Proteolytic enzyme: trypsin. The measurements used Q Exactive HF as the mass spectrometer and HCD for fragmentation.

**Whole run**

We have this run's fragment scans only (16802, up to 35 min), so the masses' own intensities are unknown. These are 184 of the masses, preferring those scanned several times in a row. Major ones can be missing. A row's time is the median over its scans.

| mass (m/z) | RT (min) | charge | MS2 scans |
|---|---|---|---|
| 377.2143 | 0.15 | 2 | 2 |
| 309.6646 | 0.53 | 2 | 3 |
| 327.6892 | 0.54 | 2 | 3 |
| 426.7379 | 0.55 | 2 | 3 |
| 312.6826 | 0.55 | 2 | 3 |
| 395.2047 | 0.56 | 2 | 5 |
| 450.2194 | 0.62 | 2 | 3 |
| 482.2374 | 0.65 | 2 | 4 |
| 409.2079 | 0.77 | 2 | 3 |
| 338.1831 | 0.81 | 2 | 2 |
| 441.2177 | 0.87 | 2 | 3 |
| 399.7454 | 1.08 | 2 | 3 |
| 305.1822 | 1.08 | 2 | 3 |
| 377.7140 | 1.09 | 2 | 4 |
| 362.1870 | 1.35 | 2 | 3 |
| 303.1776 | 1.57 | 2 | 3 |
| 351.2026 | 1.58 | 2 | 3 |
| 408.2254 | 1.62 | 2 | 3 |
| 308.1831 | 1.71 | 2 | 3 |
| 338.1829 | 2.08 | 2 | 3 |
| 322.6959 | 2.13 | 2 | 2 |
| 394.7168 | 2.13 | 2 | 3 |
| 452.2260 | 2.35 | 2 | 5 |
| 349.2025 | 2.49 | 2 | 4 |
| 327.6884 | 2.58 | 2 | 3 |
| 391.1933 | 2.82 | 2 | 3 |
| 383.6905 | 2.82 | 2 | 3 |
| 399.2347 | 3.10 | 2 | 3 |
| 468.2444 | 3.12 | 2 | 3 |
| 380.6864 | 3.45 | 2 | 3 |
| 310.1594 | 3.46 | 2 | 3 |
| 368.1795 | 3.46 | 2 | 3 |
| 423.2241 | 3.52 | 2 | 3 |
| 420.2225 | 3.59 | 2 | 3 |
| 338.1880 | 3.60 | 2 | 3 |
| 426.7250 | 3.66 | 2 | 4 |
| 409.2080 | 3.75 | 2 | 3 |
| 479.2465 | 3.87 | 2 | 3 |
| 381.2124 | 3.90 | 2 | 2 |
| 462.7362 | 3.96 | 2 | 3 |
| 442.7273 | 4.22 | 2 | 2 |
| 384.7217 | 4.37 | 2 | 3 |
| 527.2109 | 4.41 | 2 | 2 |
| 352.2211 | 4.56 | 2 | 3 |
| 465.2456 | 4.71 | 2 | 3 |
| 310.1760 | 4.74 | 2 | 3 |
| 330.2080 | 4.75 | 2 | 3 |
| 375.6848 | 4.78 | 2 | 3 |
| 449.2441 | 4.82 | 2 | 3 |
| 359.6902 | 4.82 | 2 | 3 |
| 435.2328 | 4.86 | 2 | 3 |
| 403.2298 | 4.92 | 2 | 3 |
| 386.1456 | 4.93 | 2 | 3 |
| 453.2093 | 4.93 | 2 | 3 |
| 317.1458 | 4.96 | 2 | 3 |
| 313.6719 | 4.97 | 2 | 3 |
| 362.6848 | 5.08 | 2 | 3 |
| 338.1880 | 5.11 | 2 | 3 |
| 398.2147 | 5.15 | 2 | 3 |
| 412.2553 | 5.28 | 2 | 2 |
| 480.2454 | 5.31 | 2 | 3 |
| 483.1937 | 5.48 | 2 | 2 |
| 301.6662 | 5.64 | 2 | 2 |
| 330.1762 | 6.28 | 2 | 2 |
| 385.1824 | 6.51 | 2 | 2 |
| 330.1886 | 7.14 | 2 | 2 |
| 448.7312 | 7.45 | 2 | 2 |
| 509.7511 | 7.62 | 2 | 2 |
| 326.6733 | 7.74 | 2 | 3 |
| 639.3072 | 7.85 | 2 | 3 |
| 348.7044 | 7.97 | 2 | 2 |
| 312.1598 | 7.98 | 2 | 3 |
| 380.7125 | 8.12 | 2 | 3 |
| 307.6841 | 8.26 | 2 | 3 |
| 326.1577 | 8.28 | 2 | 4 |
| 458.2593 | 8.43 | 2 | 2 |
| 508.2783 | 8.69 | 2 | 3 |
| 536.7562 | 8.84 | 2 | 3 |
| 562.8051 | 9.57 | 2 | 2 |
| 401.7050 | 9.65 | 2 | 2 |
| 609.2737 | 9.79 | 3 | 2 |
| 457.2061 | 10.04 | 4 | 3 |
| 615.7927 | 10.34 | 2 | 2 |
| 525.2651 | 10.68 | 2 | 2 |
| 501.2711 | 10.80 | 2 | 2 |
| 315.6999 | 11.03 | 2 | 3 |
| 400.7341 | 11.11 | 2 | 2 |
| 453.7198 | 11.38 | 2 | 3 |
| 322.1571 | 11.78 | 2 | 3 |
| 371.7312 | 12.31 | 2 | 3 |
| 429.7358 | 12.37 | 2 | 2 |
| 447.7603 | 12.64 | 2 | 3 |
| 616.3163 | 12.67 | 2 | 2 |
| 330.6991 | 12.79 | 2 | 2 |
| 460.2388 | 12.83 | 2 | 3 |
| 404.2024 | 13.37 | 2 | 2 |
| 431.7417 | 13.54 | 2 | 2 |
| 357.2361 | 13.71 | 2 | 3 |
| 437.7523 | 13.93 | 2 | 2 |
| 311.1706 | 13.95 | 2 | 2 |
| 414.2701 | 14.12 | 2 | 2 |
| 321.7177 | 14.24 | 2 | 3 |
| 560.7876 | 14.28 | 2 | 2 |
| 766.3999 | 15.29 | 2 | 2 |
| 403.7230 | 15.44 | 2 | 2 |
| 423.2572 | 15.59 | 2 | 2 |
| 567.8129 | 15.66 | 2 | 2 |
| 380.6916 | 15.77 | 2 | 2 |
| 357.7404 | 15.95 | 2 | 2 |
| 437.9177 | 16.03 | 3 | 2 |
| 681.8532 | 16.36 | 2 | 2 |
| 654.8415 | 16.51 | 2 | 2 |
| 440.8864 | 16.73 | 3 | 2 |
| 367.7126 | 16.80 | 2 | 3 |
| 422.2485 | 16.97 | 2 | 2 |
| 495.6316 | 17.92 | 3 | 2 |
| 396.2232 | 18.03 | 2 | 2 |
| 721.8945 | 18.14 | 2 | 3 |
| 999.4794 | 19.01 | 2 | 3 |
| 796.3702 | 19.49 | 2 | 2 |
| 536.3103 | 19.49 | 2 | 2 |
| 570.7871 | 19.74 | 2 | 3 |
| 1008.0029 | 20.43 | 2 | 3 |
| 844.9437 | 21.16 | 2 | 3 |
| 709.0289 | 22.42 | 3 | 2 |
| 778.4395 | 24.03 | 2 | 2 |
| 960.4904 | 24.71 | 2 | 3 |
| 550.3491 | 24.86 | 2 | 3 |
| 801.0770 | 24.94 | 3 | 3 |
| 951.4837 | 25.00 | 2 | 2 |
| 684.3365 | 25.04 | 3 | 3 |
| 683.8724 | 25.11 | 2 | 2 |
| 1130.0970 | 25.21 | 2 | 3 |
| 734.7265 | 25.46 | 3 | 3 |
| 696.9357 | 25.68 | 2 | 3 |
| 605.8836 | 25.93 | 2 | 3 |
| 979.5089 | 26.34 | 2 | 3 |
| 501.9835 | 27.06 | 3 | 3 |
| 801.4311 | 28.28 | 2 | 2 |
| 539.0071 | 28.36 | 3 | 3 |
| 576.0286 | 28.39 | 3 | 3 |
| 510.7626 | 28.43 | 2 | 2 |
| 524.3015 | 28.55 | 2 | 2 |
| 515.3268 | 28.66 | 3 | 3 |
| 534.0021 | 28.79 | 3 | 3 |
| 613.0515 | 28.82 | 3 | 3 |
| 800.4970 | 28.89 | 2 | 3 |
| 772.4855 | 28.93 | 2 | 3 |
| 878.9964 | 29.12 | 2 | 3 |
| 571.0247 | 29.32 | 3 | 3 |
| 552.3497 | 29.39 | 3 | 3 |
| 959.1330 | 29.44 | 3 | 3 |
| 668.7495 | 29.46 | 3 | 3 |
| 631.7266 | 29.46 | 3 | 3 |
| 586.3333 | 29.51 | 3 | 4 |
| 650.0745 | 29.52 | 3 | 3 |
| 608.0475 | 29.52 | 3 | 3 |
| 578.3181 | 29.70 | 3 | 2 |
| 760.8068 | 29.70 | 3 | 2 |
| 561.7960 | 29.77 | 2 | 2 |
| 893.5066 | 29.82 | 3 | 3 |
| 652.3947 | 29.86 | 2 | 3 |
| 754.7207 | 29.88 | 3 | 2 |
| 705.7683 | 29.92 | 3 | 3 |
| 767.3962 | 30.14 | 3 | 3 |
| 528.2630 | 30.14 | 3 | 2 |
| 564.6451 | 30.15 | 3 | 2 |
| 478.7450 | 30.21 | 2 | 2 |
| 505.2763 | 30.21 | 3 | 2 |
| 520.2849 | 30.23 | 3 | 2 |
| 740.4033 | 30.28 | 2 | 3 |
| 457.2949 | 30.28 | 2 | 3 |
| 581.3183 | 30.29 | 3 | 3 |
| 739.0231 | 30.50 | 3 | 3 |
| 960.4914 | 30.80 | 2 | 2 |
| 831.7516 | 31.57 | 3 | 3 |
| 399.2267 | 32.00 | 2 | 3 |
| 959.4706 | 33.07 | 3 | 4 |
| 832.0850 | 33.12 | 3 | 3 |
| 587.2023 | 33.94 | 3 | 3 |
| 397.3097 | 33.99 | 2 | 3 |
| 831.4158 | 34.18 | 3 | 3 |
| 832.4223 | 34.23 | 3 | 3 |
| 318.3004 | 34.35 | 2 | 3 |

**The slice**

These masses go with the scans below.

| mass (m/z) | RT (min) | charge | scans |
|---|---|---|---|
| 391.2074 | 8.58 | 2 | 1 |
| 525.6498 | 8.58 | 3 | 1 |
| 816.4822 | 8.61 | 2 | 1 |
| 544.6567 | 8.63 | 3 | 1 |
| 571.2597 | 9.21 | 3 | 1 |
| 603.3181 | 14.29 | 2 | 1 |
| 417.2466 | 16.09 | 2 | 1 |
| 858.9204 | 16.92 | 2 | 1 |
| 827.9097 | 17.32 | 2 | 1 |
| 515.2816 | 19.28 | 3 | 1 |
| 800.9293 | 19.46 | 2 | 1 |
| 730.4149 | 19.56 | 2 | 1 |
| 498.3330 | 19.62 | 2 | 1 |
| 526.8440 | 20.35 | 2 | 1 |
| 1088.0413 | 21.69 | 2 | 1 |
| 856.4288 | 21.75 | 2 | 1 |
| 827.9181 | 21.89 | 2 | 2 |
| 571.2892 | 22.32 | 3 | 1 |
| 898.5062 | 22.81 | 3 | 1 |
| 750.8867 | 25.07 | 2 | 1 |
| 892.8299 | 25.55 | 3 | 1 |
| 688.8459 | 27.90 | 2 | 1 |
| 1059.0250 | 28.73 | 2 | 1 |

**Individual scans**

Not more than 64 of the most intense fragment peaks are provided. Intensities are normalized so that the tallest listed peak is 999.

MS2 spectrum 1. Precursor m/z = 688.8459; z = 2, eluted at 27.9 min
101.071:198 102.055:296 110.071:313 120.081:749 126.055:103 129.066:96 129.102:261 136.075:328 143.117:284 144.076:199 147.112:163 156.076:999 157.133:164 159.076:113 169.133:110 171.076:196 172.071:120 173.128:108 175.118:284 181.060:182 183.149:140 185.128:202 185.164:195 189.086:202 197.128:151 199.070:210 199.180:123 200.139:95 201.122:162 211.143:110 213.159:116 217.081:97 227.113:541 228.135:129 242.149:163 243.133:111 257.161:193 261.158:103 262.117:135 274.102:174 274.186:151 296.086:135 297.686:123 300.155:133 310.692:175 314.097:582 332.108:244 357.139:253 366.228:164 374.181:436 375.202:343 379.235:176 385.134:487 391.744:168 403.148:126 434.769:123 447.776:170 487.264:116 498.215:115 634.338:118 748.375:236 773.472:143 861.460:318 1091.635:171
Ion assignments: y1 +H at 156.08; y2 +A at 227.11; y3 +F at 374.18; y4 +L at 487.26; y5 +F at 634.34; y6 +N at 748.38; y7 +L at 861.46; b2 +ES at 217.08; b3 +D at 332.11; b4 +A at 403.15; b2-H2O at 199.07; b3-H2O at 314.10; b4-H2O at 385.13; b5-H2O at 498.22; a1 at 102.06; a2 at 189.09; AL-CO internal at 157.13; AL internal at 185.13; LN-CO internal at 200.14; LN internal at 228.14; FL internal at 261.16; NF internal at 262.12; SDA internal at 274.10; DAL internal at 300.16; LNF internal at 375.20; Imm-H at 110.07; Imm-F at 120.08
Proposed peptide: ESDALLNFLFAH (0.99)

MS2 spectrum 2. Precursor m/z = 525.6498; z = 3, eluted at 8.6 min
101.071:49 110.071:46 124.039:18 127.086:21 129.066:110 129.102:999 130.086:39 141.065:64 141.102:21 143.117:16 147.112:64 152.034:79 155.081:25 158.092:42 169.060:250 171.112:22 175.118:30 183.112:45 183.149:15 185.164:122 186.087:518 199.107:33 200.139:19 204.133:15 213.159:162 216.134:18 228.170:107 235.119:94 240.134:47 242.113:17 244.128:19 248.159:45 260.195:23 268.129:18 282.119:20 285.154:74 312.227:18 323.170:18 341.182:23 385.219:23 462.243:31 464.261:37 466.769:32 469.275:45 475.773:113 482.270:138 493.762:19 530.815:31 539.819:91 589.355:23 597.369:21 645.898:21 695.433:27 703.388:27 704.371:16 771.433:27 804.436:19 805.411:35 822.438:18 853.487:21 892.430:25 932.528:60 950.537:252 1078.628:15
Ion assignments: y1 +K at 147.11; y2 +T at 248.16; y3 +H at 385.22; y4 +P at 482.27; y8 at 853.49; y9 +P at 950.54; y9(2+) at 475.77; y10 +K at 1078.63; y10(2+) at 539.82; y11(2+) +V at 589.36; y12(2+) +L at 645.90; y13(2+) +V at 695.43; b2 +GQ at 186.09; b3 +V at 285.15; y1-H2O at 129.10; y1-NH3 at 130.09; y4-H2O at 464.26; y9-H2O at 932.53; y9-H2O(2+) at 466.77; y10-H2O(2+) at 530.82; b2-NH3 at 169.06; b3-NH3 at 268.13; a2 at 158.09; PG-CO internal at 127.09; PG internal at 155.08; VL-CO internal at 185.16; VL internal at 213.16; VK internal at 228.17; PH internal at 235.12; PGS internal at 242.11; GSV internal at 244.13; VLV internal at 312.23; PGSV internal at 341.18; PGSVK internal at 469.28; Imm-Q at 101.07; Imm-H at 110.07
Proposed peptide: GQVLVKPGSVKPHTK (0.99)

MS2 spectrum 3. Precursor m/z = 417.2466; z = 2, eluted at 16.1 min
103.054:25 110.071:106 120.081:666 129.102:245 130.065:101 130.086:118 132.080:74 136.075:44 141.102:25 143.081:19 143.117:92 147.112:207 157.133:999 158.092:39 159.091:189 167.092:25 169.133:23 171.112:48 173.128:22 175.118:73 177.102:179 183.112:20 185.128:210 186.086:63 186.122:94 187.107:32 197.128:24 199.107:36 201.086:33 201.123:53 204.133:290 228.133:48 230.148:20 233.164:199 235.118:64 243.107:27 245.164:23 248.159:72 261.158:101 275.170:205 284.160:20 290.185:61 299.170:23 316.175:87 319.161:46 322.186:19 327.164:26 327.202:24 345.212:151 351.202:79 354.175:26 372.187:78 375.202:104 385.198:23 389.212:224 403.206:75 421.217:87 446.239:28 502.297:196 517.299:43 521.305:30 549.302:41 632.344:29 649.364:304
Ion assignments: y1 +K at 147.11; y2 +G at 204.13; y3 +A at 275.17; y4 +N at 389.21; y5 +L at 502.30; y6 +F at 649.36; b2 +AL at 185.13; y1-H2O at 129.10; y1-NH3 at 130.09; y2-H2O at 186.12; y2-NH3 at 187.11; y4-NH3 at 372.19; a2 at 157.13; NA-CO internal at 158.09; NA internal at 186.09; LN internal at 228.13; LF-CO internal at 233.16; NAG internal at 243.11; LF internal at 261.16; LNA internal at 299.17; FLN internal at 375.20; FLNA internal at 446.24; Imm-F at 120.08
Proposed peptide: ALFLNAGK (0.95)

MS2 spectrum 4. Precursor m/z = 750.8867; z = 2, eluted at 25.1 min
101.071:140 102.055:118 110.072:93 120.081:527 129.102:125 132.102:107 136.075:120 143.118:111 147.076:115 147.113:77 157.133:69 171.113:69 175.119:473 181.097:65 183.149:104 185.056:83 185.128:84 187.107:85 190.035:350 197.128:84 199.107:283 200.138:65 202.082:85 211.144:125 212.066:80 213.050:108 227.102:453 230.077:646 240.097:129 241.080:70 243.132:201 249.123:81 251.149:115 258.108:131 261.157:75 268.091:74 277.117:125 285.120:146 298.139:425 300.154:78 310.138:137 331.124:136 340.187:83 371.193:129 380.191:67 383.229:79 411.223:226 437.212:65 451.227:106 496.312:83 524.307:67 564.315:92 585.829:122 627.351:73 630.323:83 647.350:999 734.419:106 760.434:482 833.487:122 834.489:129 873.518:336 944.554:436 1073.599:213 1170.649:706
Ion assignments: y1 +R at 175.12; y3 +FD at 437.21; y5 +PL at 647.35; y6 +L at 760.43; y7 +L at 873.52; y8 +A at 944.55; y9 +E at 1073.60; y10 +P at 1170.65; y10(2+) at 585.83; b2 +DN at 230.08; b3 +T at 331.12; y5-NH3 at 630.32; y11-H2O(2+) at 627.35; b2-H2O at 212.07; b2-NH3 at 213.05; a2 at 202.08; AL-CO internal at 157.13; TP-CO internal at 171.11; TP-H2O internal at 181.10; LP-CO internal at 183.15; AL internal at 185.13; TP internal at 199.11; LP internal at 211.14; PE internal at 227.10; LF internal at 261.16; PEA internal at 298.14; PEAL internal at 411.22; PEALL internal at 524.31; Imm-E at 102.06; Imm-F at 120.08
Proposed peptide: DNTPEALLPLFDR (0.99)

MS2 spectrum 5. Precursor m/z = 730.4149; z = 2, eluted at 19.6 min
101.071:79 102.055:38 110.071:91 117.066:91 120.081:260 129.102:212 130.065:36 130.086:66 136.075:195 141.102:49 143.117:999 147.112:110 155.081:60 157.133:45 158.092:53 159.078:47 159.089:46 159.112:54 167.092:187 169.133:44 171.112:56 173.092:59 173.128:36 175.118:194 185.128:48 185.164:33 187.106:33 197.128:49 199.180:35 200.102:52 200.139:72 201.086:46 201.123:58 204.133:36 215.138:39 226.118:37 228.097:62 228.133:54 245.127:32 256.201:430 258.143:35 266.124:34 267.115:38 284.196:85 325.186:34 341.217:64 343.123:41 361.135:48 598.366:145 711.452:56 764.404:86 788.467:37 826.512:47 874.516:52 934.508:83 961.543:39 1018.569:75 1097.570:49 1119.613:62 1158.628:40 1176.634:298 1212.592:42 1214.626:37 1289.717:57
Ion assignments: y1 +R at 175.12; y5 at 598.37; y6 +L at 711.45; y7 +Y at 874.52; y8 +S at 961.54; y9 +G at 1018.57; y10 +T at 1119.61; y11 +G at 1176.63; y12 +L at 1289.72; b1 +(cam)-I at 171.11; b2 +L at 284.20; b3 +G at 341.22; y1-NH3 at 158.09; y11-H2O at 1158.63; a1 at 143.12; a2 at 256.20; PV-CO internal at 169.13; PV internal at 197.13; VQ-CO internal at 200.14; VQ internal at 228.13; PVQ internal at 325.19; Imm-Q at 101.07; Imm-Y at 136.08
Proposed peptide: (cam)-ILGTGSYLPVQVR (0.85)

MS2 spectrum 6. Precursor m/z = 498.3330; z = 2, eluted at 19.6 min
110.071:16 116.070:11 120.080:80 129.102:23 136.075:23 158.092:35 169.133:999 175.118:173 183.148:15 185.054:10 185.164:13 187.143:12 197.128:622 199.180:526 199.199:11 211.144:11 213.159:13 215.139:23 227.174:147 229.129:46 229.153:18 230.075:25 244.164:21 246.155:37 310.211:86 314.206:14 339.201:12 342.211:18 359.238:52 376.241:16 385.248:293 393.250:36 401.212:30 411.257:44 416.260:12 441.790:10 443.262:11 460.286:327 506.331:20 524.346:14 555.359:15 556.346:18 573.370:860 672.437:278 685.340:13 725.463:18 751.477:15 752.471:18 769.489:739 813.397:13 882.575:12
Ion assignments: y1 +R at 175.12; y2 +A at 246.16; y3 +I at 359.24; y4 +T at 460.29; y5 +I at 573.37; y6 +V at 672.44; y7 +P at 769.49; y7(2+) at 385.25; y8 +L at 882.58; y8(2+) at 441.79; b2 +IL at 227.17; y1-NH3 at 158.09; y2-NH3 at 229.13; y3-NH3 at 342.21; y4-NH3 at 443.26; y5-H2O at 555.36; y5-NH3 at 556.35; y7-H2O at 751.48; y7-H2O(2+) at 376.24; a2 at 199.18; PV-CO internal at 169.13; LP-CO internal at 183.15; VI-CO internal at 185.16; IT-CO internal at 187.14; PV internal at 197.13; LP internal at 211.14; VI internal at 213.16; IT internal at 215.14; LPV internal at 310.21; VIT internal at 314.21; PVIT internal at 411.26
Proposed peptide: ILPVITIAR (0.99)

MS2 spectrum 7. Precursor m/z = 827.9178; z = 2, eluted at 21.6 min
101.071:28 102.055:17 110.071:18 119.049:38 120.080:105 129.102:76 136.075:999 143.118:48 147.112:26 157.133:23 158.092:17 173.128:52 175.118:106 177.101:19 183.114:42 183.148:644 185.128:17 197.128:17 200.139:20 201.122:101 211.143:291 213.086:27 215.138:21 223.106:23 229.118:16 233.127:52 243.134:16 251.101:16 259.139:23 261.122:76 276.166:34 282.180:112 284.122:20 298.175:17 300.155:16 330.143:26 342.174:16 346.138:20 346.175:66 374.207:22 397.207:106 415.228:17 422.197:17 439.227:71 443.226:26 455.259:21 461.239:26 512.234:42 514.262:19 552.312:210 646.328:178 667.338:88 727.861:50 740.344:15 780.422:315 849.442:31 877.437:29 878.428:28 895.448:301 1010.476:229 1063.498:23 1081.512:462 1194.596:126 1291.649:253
Ion assignments: y1 +R at 175.12; y2 +T at 276.17; y3 +Y at 439.23; y4 +I at 552.31; y5 +D at 667.34; y6 +L at 780.42; y7 +D at 895.45; y8 +D at 1010.48; y9 +A at 1081.51; y10 +I at 1194.60; y11 +P at 1291.65; y11(2+) at 646.33; y12(2+) +Y at 727.86; b2 +LS at 201.12; b4 +YP at 461.24; y1-NH3 at 158.09; y2-NH3 at 259.14; y7-H2O at 877.44; y7-NH3 at 878.43; y9-H2O at 1063.50; b2-H2O at 183.11; b3-H2O at 346.18; b4-H2O at 443.23; a2 at 173.13; IA-CO internal at 157.13; PI-CO internal at 183.15; IA internal at 185.13; PI internal at 211.14; SY-CO internal at 223.11; DL internal at 229.12; YP-CO internal at 233.13; SY internal at 251.10; YP internal at 261.12; PIA internal at 282.18; IAD internal at 300.16; YPI internal at 374.21; PIAD internal at 397.21; PIADD internal at 512.23; Imm-Y at 136.08
Proposed peptide: LSYPIADDLDIYTR (0.99)

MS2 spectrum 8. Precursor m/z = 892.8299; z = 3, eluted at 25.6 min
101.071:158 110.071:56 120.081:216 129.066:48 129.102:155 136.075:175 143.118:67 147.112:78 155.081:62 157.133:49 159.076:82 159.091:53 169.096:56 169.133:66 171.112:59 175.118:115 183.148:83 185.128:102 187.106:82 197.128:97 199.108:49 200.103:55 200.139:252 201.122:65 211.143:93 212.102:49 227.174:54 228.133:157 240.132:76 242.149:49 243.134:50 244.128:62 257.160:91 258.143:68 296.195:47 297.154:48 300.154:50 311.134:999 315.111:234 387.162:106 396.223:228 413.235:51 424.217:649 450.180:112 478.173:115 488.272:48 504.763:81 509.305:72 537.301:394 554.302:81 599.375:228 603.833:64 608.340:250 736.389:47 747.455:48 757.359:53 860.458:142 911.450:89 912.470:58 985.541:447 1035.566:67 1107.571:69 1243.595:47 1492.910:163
Ion assignments: y1 +K at 147.11; y5 at 599.38; y14 at 1492.91; y18(2+) at 985.54; b3 +(pyro)-QAQ at 311.13; b4 +L at 424.22; b5 +I at 537.30; b6 +A at 608.34; y1-H2O at 129.10; y2-H2O at 258.14; a2 at 155.08; a4 at 396.22; a5 at 509.31; AV-CO internal at 143.12; IA-CO internal at 157.13; VP-CO internal at 169.13; AV internal at 171.11; PL-CO internal at 183.15; IA internal at 185.13; VP internal at 197.13; PT internal at 199.11; AQ internal at 200.10; PL internal at 211.14; LI internal at 227.17; QL internal at 242.15; IE internal at 243.13; TAA internal at 244.13; PGC(cam) internal at 315.11; PGC(cam)Y internal at 478.17; Imm-Q at 101.07; Imm-Y at 136.08
Proposed peptide: (pyro)-QAQLIAVPGC(cam)YPTAAQLALKPLIEK (0.90)

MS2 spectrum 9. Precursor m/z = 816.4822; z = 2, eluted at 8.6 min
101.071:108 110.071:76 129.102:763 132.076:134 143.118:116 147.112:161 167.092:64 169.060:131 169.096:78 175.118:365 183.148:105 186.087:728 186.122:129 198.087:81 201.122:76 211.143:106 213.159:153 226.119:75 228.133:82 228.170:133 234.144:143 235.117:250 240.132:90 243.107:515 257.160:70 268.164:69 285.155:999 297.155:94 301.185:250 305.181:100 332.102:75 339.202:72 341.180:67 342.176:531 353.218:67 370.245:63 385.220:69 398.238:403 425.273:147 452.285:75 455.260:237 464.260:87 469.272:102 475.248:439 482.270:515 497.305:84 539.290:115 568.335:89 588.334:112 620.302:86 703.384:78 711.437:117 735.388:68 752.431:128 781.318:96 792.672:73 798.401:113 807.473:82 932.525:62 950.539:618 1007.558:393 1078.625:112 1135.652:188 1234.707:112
Ion assignments: none
Proposed peptide: no reliable match

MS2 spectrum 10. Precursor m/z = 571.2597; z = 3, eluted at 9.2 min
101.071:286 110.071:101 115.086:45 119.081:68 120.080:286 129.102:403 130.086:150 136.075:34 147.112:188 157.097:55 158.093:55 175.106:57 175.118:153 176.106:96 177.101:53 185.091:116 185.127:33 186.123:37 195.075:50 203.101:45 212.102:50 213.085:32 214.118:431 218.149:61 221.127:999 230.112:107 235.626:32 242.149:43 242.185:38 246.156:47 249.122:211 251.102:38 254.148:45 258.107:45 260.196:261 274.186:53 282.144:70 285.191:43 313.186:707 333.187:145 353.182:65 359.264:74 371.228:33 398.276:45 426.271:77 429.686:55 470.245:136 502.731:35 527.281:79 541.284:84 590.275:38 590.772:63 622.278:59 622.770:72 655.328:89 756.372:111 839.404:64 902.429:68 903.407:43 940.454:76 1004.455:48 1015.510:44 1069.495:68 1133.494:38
Ion assignments: y1 +R at 175.12; y2 +A at 246.16; y3 +S at 333.19; y4 +H at 470.25; y4(2+) at 235.63; y5 +A at 541.28; y6 +N at 655.33; y7 +T at 756.37; y8 +M(ox) at 903.41; y9 +T at 1004.46; y9(2+) at 502.73; y10 +E at 1133.49; b2 +TF at 249.12; y1-NH3 at 158.09; y8-CH4SO at 839.40; y9-CH4SO at 940.45; y10-CH4SO at 1069.50; y11-H2O(2+) at 622.28; y11-NH3(2+) at 622.77; a2 at 221.13; Imm-Q at 101.07; Imm-H at 110.07; Imm-F at 120.08
Proposed peptide: TFTTQETM(ox)TNAHSAR (0.99)

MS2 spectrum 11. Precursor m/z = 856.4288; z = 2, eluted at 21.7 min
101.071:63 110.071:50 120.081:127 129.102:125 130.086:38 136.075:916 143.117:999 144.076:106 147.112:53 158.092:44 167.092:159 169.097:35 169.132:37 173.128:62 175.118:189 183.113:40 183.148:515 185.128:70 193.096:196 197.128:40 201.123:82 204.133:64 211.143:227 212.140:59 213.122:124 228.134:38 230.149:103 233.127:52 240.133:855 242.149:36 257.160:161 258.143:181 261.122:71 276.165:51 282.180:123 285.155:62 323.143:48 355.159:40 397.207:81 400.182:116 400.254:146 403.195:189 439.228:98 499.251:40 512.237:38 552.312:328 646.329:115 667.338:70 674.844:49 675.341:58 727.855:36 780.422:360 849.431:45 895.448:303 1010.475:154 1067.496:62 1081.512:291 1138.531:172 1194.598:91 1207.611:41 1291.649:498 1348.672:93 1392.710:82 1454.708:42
Compared with scan 7, the neutral mass is about 57.02 Da heavier. Recurring here: scan 7's y6, y7, y8, y9, y10, y11, y11(2+) and y12(2+). Shifted by that mass: that scan's b2 to 258.14.
Ion assignments: y1 +R at 175.12; y2 +T at 276.17; y3 +Y at 439.23; y4 +I at 552.31; y5 +D at 667.34; y6 +L at 780.42; y7 +D at 895.45; y8 +D at 1010.48; y9 +A at 1081.51; y10 +I at 1194.60; y11 +P at 1291.65; y11(2+) at 646.33; y12 +Y at 1454.71; y12(2+) at 727.86; b2 +(cam)-LS at 258.14; y1-NH3 at 158.09; b2-H2O at 240.13; b3-H2O at 403.20; a1 at 143.12; a2 at 230.15; PI-CO internal at 183.15; IA internal at 185.13; PI internal at 211.14; YP-CO internal at 233.13; YP internal at 261.12; PIA internal at 282.18; PIAD internal at 397.21; PIADD internal at 512.24; Imm-Y at 136.08
Proposed peptide: (cam)-LSYPIADDLDIYTR (0.70)

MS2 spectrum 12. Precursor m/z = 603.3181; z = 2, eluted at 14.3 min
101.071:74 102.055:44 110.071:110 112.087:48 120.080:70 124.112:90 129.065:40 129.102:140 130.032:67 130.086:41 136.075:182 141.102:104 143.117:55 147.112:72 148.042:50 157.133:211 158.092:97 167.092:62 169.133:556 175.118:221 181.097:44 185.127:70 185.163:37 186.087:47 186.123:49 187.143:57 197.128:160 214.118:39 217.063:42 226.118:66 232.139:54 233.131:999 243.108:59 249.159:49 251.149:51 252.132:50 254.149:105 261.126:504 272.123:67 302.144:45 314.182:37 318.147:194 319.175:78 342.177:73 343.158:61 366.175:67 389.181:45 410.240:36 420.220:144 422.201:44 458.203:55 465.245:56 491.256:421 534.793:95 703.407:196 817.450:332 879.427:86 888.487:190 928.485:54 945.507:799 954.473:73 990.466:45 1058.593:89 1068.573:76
Ion assignments: y1 +R at 175.12; y2 +G at 232.14; y3 +S at 319.18; y4 +T at 420.22; y5 +A at 491.26; y7 +VI at 703.41; y8 +N at 817.45; y9 +A at 888.49; y10 +G at 945.51; y11 +L at 1058.59; b2 +M(ox)L at 261.13; b3 +G at 318.15; b4 +A at 389.18; y1-NH3 at 158.09; y3-NH3 at 302.14; y10-NH3 at 928.49; b2-CH4SO at 197.13; b3-CH4SO at 254.15; a2 at 233.13; GA-CO internal at 101.07; GA internal at 129.07; IA-CO internal at 157.13; IA internal at 185.13; AN internal at 186.09; NV-CO internal at 186.12; NV internal at 214.12; GAN internal at 243.11; GANV internal at 342.18; Imm-R-NH3 at 112.09
Proposed peptide: M(ox)LGANVIATSGR (0.99)

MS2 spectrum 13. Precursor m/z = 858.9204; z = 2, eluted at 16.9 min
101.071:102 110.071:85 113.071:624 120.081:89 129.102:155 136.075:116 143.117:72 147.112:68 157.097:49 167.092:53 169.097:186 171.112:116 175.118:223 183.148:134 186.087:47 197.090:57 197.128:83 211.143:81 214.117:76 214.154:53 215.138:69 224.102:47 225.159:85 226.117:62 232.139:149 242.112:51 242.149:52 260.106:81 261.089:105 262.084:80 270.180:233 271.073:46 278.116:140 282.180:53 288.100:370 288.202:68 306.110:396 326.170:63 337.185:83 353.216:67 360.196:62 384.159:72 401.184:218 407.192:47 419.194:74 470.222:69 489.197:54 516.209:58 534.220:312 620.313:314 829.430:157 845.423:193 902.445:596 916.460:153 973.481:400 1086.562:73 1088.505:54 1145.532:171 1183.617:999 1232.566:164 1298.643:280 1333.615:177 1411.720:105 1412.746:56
Ion assignments: y1 +R at 175.12; y2 +G at 232.14; y3 +Q at 360.20; y5 +PY at 620.31; y7 +PQ at 845.42; y8 +G at 902.45; y9 +A at 973.48; y10 +L at 1086.56; y11 +P at 1183.62; y12 +D at 1298.64; y13 +I at 1411.72; b2 +(cam)-M(ox)T at 306.11; b3 +I at 419.19; b4 +D at 534.22; b2-CH4SO at 242.11; b2-H2O at 288.10; b3-H2O at 401.18; b4-CH4SO at 470.22; b4-H2O at 516.21; a2 at 278.12; PL-CO internal at 183.15; QG internal at 186.09; TI-H2O internal at 197.13; PL internal at 211.14; TI internal at 215.14; PQ internal at 226.12; LAG internal at 242.15; PLA internal at 282.18; IDP internal at 326.17; Imm-Q at 101.07; Imm-Y at 136.08
Proposed peptide: (cam)-M(ox)TIDPLAGPQPYQGR (0.65)

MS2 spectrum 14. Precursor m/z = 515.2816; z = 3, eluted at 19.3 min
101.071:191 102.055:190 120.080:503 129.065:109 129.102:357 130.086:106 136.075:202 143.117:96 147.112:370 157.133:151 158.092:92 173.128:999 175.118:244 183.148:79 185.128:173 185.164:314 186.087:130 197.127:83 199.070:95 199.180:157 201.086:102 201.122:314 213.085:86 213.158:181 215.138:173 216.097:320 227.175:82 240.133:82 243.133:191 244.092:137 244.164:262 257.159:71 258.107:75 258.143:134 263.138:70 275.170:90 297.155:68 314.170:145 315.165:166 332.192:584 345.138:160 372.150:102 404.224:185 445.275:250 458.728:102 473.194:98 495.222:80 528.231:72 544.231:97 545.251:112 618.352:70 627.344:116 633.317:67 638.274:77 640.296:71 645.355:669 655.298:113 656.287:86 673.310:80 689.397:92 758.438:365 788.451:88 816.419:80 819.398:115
Ion assignments: y1 +K at 147.11; y2 +Q at 275.17; y3 +G at 332.19; y4 +I at 445.28; y6 +EA at 645.36; y7 +I at 758.44; b2 +SL at 201.12; b5 +TNE at 545.25; b6 +Q at 673.31; y1-H2O at 129.10; y1-NH3 at 130.09; y2-H2O at 257.16; y2-NH3 at 258.14; y3-NH3 at 315.17; y6-H2O at 627.34; b5-NH3 at 528.23; b6-H2O at 655.30; b6-NH3 at 656.29; a2 at 173.13; AI-CO internal at 157.13; GQ-CO internal at 158.09; AI internal at 185.13; GQ internal at 186.09; LT-H2O internal at 197.13; II-CO internal at 199.18; EA internal at 201.09; LT internal at 215.14; TN internal at 216.10; II internal at 227.18; IE internal at 243.13; NE internal at 244.09; EQ internal at 258.11; IEA internal at 314.17; TNE internal at 345.14; NEQ internal at 372.15; TNEQ internal at 473.19; Imm-Q at 101.07; Imm-E at 102.06
Proposed peptide: SLTNEQIIEAIGQK (0.99)

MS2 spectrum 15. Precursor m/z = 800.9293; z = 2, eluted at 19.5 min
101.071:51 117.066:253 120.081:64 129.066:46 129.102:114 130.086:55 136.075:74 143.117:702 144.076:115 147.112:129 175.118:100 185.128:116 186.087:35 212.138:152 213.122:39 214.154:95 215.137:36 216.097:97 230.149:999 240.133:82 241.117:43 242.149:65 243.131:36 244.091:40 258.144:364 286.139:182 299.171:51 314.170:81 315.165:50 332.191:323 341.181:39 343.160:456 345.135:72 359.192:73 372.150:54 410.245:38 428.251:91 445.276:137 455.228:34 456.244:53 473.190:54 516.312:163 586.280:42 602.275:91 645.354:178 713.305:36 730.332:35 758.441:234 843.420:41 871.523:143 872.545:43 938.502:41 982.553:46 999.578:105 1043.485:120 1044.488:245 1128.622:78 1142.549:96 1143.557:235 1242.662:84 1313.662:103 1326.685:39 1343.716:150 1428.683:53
Relative to scan 14, this peptide measures about 57.02 Da heavier. Recurring here: scan 14's y1, y3, y4, y6 and y7. Shifted by that mass: scan 14's b2 to 258.14, b5 to 602.28, b6 to 730.33.
Ion assignments: y1 +K at 147.11; y3 +GQ at 332.19; y4 +I at 445.28; y5 +A at 516.31; y6 +E at 645.35; y7 +I at 758.44; y8 +I at 871.52; y9 +Q at 999.58; y10 +E at 1128.62; y11 +N at 1242.66; y12 +T at 1343.72; b2 +(cam)-SL at 258.14; b3 +T at 359.19; b5 +NE at 602.28; b6 +Q at 730.33; b7 +I at 843.42; b12 at 1326.69; y1-H2O at 129.10; y1-NH3 at 130.09; y3-NH3 at 315.17; y4-NH3 at 428.25; y9-NH3 at 982.55; b2-H2O at 240.13; b3-H2O at 341.18; b6-NH3 at 713.31; a1 at 117.07; a2 at 230.15; AI internal at 185.13; GQ internal at 186.09; QI-CO internal at 214.15; LT internal at 215.14; TN internal at 216.10; QI internal at 242.15; IE internal at 243.13; NE internal at 244.09; IGQ internal at 299.17; IEA internal at 314.17; NEQ internal at 372.15; Imm-Q at 101.07
Proposed peptide: (cam)-SLTNEQIIEAIGQK (0.55)

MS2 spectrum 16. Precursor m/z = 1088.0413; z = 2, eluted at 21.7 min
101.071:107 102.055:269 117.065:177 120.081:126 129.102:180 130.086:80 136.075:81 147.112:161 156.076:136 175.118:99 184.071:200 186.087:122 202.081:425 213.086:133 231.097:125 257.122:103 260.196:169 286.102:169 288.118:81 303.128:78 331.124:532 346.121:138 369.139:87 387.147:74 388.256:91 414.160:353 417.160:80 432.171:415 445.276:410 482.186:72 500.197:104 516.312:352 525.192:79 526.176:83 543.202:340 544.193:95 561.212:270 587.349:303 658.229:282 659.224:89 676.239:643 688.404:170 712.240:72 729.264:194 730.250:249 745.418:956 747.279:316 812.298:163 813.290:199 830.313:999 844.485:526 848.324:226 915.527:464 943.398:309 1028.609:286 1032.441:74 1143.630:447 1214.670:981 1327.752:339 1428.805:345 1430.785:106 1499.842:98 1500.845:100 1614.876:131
Ion assignments: y1 +K at 147.11; y2 +I at 260.20; y3 +Q at 388.26; y4 +G at 445.28; y5 +A at 516.31; y6 +A at 587.35; y8 +GT at 745.42; y9 +V at 844.49; y10 +A at 915.53; y11 +L at 1028.61; y12 +D at 1143.63; y13 +A at 1214.67; y14 +I at 1327.75; y15 +T at 1428.81; y16 +A at 1499.84; y17 +D at 1614.88; b2 +(cam)-SG at 202.08; b3 +E at 331.12; b4 +T at 432.17; b5 +E at 561.21; b6 +D at 676.24; b7 +A at 747.28; b8 +T at 848.32; b10 +IA at 1032.44; y1-H2O at 129.10; y1-NH3 at 130.09; b2-H2O at 184.07; b4-H2O at 414.16; b5-H2O at 543.20; b6-H2O at 658.23; b7-H2O at 729.26; b8-H2O at 830.31; b9-H2O at 943.40; a1 at 117.07; a3 at 303.13; GQ internal at 186.09; ET-H2O internal at 213.09; ET internal at 231.10; AGQ internal at 257.12; GET internal at 288.12; TED internal at 346.12; GETE internal at 417.16; Imm-Q at 101.07; Imm-E at 102.06; y16 isotope at 1500.85
Proposed peptide: (cam)-SGETEDATIADLAVGTAAGQIK (0.75)

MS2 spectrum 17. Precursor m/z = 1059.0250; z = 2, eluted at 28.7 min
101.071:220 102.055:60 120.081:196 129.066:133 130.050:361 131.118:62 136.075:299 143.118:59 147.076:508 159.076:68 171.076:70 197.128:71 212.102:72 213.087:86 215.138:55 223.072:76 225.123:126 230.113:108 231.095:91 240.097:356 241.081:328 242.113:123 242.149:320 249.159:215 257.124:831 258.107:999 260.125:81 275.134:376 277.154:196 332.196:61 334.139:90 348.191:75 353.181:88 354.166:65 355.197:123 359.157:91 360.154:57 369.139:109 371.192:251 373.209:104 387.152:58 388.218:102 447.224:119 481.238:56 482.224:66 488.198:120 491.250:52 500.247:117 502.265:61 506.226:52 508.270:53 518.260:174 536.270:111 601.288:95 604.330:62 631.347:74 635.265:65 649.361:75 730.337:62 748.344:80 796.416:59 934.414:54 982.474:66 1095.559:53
Ion assignments: y1 +Q at 147.08; y2 +Q at 275.13; y3 +L at 388.22; b2 +YL at 277.15; b5 +STA at 536.27; b7 +LF at 796.42; b10 +ADL at 1095.56; y1-H2O at 129.07; y1-NH3 at 130.05; y2-H2O at 257.12; y2-NH3 at 258.11; y3-NH3 at 371.19; b4-H2O at 447.22; b5-H2O at 518.26; b6-H2O at 631.35; a2 at 249.16; TE-H2O internal at 213.09; TE internal at 231.10; STA-H2O internal at 242.11; LQ internal at 242.15; STA internal at 260.13; ALF internal at 332.20; FAD internal at 334.14; TEQ internal at 359.16; EQE-H2O internal at 369.14; LSTA internal at 373.21; EQE internal at 387.15; TEQE internal at 488.20; LFTE internal at 491.25; FTEQ internal at 506.23; Imm-Q at 101.07; Imm-E at 102.06; Imm-F at 120.08; Imm-Y at 136.08
Proposed peptide: YLSTALFADLFTEQELQQ (0.99)

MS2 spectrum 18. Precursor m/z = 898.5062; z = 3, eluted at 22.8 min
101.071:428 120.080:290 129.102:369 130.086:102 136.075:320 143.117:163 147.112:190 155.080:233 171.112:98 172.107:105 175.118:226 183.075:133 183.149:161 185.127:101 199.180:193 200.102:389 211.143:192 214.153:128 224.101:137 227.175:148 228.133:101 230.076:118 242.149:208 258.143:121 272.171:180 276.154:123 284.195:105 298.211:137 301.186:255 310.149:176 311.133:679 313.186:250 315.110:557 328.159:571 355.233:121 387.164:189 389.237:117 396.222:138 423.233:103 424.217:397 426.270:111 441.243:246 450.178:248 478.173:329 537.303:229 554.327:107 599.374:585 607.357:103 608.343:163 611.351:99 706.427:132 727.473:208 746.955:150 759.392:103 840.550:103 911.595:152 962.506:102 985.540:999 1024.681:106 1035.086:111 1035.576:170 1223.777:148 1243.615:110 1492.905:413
Relative to scan 8, this peptide measures about 17.03 Da heavier. Recurring here: scan 8's y1, y5, y14 and y18(2+). Shifted by that mass: that scan's b3 to 328.16, b4 to 441.24, b5 to 554.33.
Ion assignments: y1 +K at 147.11; y2 +E at 276.15; y3 +I at 389.24; y5 +PL at 599.37; y6 +K at 727.47; y7 +L at 840.55; y8 +A at 911.60; y9 +L at 1024.68; y11 +AQ at 1223.78; y14 +PTA at 1492.91; y14(2+) at 746.96; y18(2+) at 985.54; b2 +QA at 200.10; b3 +Q at 328.16; b4 +L at 441.24; b5 +I at 554.33; y1-H2O at 129.10; y1-NH3 at 130.09; y2-H2O at 258.14; y6-H2O(2+) at 355.23; b2-NH3 at 183.08; b3-H2O at 310.15; b3-NH3 at 311.13; b4-H2O at 423.23; b4-NH3 at 424.22; b5-NH3 at 537.30; b6-H2O at 607.36; b6-NH3 at 608.34; b7-H2O at 706.43; a1 at 101.07; a2 at 172.11; AV-CO internal at 143.12; PG internal at 155.08; AV internal at 171.11; PL-CO internal at 183.15; IA internal at 185.13; LI-CO internal at 199.18; PL internal at 211.14; QL-CO internal at 214.15; LI internal at 227.18; QL internal at 242.15; IAV internal at 284.20; LIA internal at 298.21; AQL internal at 313.19; PGC(cam) internal at 315.11; AQLI internal at 426.27; PGC(cam)Y internal at 478.17; Imm-Y at 136.08
Proposed peptide: QAQLIAVPGC(cam)YPTAAQLALKPLIEK (0.99)

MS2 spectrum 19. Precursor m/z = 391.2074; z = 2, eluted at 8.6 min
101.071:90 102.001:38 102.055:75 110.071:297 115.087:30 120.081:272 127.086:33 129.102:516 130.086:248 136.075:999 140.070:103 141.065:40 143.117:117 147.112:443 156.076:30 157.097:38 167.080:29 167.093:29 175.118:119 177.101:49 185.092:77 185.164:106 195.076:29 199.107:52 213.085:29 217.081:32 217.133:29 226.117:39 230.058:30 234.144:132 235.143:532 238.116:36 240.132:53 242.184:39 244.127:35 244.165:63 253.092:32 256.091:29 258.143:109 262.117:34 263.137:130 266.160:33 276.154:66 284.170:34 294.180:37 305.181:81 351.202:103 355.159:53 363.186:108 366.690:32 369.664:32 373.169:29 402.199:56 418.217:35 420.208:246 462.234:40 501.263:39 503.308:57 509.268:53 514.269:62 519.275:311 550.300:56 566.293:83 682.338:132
Ion assignments: y1 +K at 147.11; y2 +E at 276.15; y3 +S at 363.19; y4 +G at 420.21; y5 +V at 519.28; y6 +Y at 682.34; b2 +VY at 263.14; y1-H2O at 129.10; y1-NH3 at 130.09; y2-H2O at 258.14; y4-H2O at 402.20; y5-H2O at 501.26; a2 at 235.14; VG internal at 157.10; SE internal at 217.08; VGS-H2O internal at 226.12; VGS internal at 244.13; VGSE internal at 373.17; Imm-E at 102.06; Imm-Y at 136.08
Proposed peptide: VYVGSEK (0.99)

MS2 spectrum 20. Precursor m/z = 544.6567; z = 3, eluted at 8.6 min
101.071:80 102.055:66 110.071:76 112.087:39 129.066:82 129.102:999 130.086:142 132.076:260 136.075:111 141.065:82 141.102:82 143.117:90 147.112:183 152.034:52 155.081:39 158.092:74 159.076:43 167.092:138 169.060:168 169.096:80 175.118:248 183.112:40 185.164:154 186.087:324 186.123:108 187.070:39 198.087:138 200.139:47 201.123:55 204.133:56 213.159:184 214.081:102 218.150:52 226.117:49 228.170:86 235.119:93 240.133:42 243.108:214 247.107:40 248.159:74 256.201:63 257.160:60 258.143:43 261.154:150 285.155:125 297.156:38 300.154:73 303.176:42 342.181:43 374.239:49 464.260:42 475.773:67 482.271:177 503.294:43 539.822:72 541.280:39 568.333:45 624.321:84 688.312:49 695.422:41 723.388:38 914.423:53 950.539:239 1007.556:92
Ion assignments: y1 +K at 147.11; y2 +T at 248.16; y4 +PH at 482.27; y9 at 950.54; y9(2+) at 475.77; y10(2+) +K(cam) at 568.33; b2 +GQ at 186.09; b3 +V at 285.16; y1-H2O at 129.10; y1-NH3 at 130.09; y4-H2O at 464.26; b2-NH3 at 169.06; b10-NH3(2+) at 503.29; a2 at 158.09; a3 at 257.16; Imm-Q at 101.07; Imm-H at 110.07
Proposed peptide: GQVLVK(cam)PGSVKPHTK (0.40) / (cam)-GQVLVKPGSVKPHTK (0.35)

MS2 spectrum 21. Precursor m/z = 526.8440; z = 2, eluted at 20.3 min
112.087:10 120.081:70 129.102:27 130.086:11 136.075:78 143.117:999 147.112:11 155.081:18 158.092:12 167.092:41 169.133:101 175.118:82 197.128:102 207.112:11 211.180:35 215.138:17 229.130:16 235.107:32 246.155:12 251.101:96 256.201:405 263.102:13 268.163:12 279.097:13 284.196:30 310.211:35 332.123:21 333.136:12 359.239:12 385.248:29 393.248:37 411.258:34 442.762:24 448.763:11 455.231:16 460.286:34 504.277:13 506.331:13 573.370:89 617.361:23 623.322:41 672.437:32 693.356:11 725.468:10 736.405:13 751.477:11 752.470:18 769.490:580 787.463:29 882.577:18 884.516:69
Relative to scan 6, the neutral mass is about 57.02 Da heavier. Recurring here: scan 6's y2, y3, y4, y5, y6, y7, y7(2+) and y8. Shifted by that mass: scan 6's b2 to 284.20.
Ion assignments: y1 +R at 175.12; y2 +A at 246.16; y3 +I at 359.24; y4 +T at 460.29; y5 +I at 573.37; y6 +V at 672.44; y7 +P at 769.49; y7(2+) at 385.25; y8 +L at 882.58; b2 +(cam)-IL at 284.20; y1-NH3 at 158.09; y2-NH3 at 229.13; y7-H2O at 751.48; y7-NH3 at 752.47; a1 at 143.12; a2 at 256.20; PV-CO internal at 169.13; PV internal at 197.13; IT internal at 215.14; LPV internal at 310.21; PVIT internal at 411.26; Imm-R-NH3 at 112.09
Proposed peptide: (cam)-ILPVITIAR (0.85)

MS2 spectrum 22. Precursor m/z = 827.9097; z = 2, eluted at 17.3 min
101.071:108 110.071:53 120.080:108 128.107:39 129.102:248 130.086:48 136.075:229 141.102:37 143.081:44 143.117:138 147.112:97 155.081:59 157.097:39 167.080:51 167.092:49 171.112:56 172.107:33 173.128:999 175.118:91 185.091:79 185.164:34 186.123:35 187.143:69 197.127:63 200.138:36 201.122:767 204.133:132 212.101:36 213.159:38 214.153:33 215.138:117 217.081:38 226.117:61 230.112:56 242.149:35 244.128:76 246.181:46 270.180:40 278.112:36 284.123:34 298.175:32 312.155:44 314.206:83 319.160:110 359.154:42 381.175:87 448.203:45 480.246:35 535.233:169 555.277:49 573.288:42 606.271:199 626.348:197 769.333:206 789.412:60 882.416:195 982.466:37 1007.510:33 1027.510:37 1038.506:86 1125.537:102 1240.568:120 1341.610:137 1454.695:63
Ion assignments: y1 +K at 147.11; y2 +G at 204.13; y3 +D at 319.16; y4 +E at 448.20; y5 +S at 535.23; y6 +A at 606.27; y7 +Y at 769.33; y8 +L at 882.42; y10 +GV at 1038.51; y11 +S at 1125.54; y12 +D at 1240.57; y13 +T at 1341.61; y14 +L at 1454.70; b2 +TV at 201.12; b3 +L at 314.21; y1-H2O at 129.10; y1-NH3 at 130.09; y2-H2O at 186.12; a2 at 173.13; GV internal at 157.10; VL-CO internal at 185.16; LT-CO internal at 187.14; LT-H2O internal at 197.13; VL internal at 213.16; LT internal at 215.14; TD internal at 217.08; SGV-H2O internal at 226.12; SGV internal at 244.13; GVL internal at 270.18; DSGV internal at 359.15; Imm-Y at 136.08
Proposed peptide: TVLTDSGVLYASEDGK (0.99)

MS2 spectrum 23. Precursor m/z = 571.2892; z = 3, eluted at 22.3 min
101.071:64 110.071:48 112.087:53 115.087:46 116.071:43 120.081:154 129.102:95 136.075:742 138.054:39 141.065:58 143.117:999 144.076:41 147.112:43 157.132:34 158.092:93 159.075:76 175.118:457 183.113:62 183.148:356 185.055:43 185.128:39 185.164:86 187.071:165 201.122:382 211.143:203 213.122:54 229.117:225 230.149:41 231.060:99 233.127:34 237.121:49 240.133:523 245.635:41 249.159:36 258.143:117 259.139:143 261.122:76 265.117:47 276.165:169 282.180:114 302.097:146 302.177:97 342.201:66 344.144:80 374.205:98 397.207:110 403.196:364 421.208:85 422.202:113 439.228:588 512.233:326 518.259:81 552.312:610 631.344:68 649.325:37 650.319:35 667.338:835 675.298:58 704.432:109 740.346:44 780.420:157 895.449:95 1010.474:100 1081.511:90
Against scan 7, this peptide measures about 57.02 Da heavier. Shared peaks include that scan's y2, y3, y4, y5, y6, y7, y8 and y9. Shifted by that mass: that scan's b2 to 258.14, b4 to 518.26.
Ion assignments: y1 +R at 175.12; y2 +T at 276.17; y3 +Y at 439.23; y4 +I at 552.31; y5 +D at 667.34; y6 +L at 780.42; y7 +D at 895.45; y8 +D at 1010.47; y9 +A at 1081.51; b2 +(cam)-LS at 258.14; b3 +Y at 421.21; b4 +P at 518.26; b5 +I at 631.34; y1-NH3 at 158.09; y2-NH3 at 259.14; y3-NH3 at 422.20; y5-H2O at 649.33; b2-H2O at 240.13; b3-H2O at 403.20; a1 at 143.12; a2 at 230.15; IA-CO internal at 157.13; AD-CO internal at 159.08; PI-CO internal at 183.15; IA internal at 185.13; AD internal at 187.07; DL-CO internal at 201.12; PI internal at 211.14; DL internal at 229.12; DD internal at 231.06; YP-CO internal at 233.13; YT-CO internal at 237.12; YP internal at 261.12; YT internal at 265.12; PIA internal at 282.18; ADD internal at 302.10; LDI internal at 342.20; DDL internal at 344.14; YPI internal at 374.21; PIAD internal at 397.21; PIADD internal at 512.23; Imm-R-NH3 at 112.09; Imm-Y at 136.08
Proposed peptide: (cam)-LSYPIADDLDIYTR (0.75)

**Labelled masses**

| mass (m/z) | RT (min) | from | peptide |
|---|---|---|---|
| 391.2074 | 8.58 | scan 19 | VYVGSEK |
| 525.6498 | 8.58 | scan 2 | GQVLVKPGSVKPHTK |
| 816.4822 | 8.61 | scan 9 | no label |
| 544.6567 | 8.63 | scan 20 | GQVLVK(cam)PGSVKPHTK (only a guess) |
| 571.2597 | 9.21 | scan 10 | TFTTQETM(ox)TNAHSAR |
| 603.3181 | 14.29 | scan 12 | M(ox)LGANVIATSGR |
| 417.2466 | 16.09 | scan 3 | ALFLNAGK |
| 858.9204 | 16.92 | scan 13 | (cam)-M(ox)TIDPLAGPQPYQGR (uncertain) |
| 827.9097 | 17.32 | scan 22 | TVLTDSGVLYASEDGK |
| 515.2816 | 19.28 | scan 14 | SLTNEQIIEAIGQK |
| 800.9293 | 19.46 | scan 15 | (cam)-SLTNEQIIEAIGQK (uncertain) |
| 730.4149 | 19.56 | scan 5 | (cam)-ILGTGSYLPVQVR |
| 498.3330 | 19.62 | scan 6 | ILPVITIAR |
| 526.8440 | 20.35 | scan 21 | (cam)-ILPVITIAR |
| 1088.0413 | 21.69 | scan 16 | (cam)-SGETEDATIADLAVGTAAGQIK (uncertain) |
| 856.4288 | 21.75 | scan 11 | (cam)-LSYPIADDLDIYTR (uncertain) |
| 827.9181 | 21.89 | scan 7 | LSYPIADDLDIYTR |
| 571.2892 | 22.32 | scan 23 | (cam)-LSYPIADDLDIYTR (uncertain) |
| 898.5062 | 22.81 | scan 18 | QAQLIAVPGC(cam)YPTAAQLALKPLIEK |
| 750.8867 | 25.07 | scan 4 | DNTPEALLPLFDR |
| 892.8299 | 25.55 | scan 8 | (pyro)-QAQLIAVPGC(cam)YPTAAQLALKPLIEK |
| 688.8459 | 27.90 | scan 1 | ESDALLNFLFAH |
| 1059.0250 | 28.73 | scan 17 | YLSTALFADLFTEQELQQ |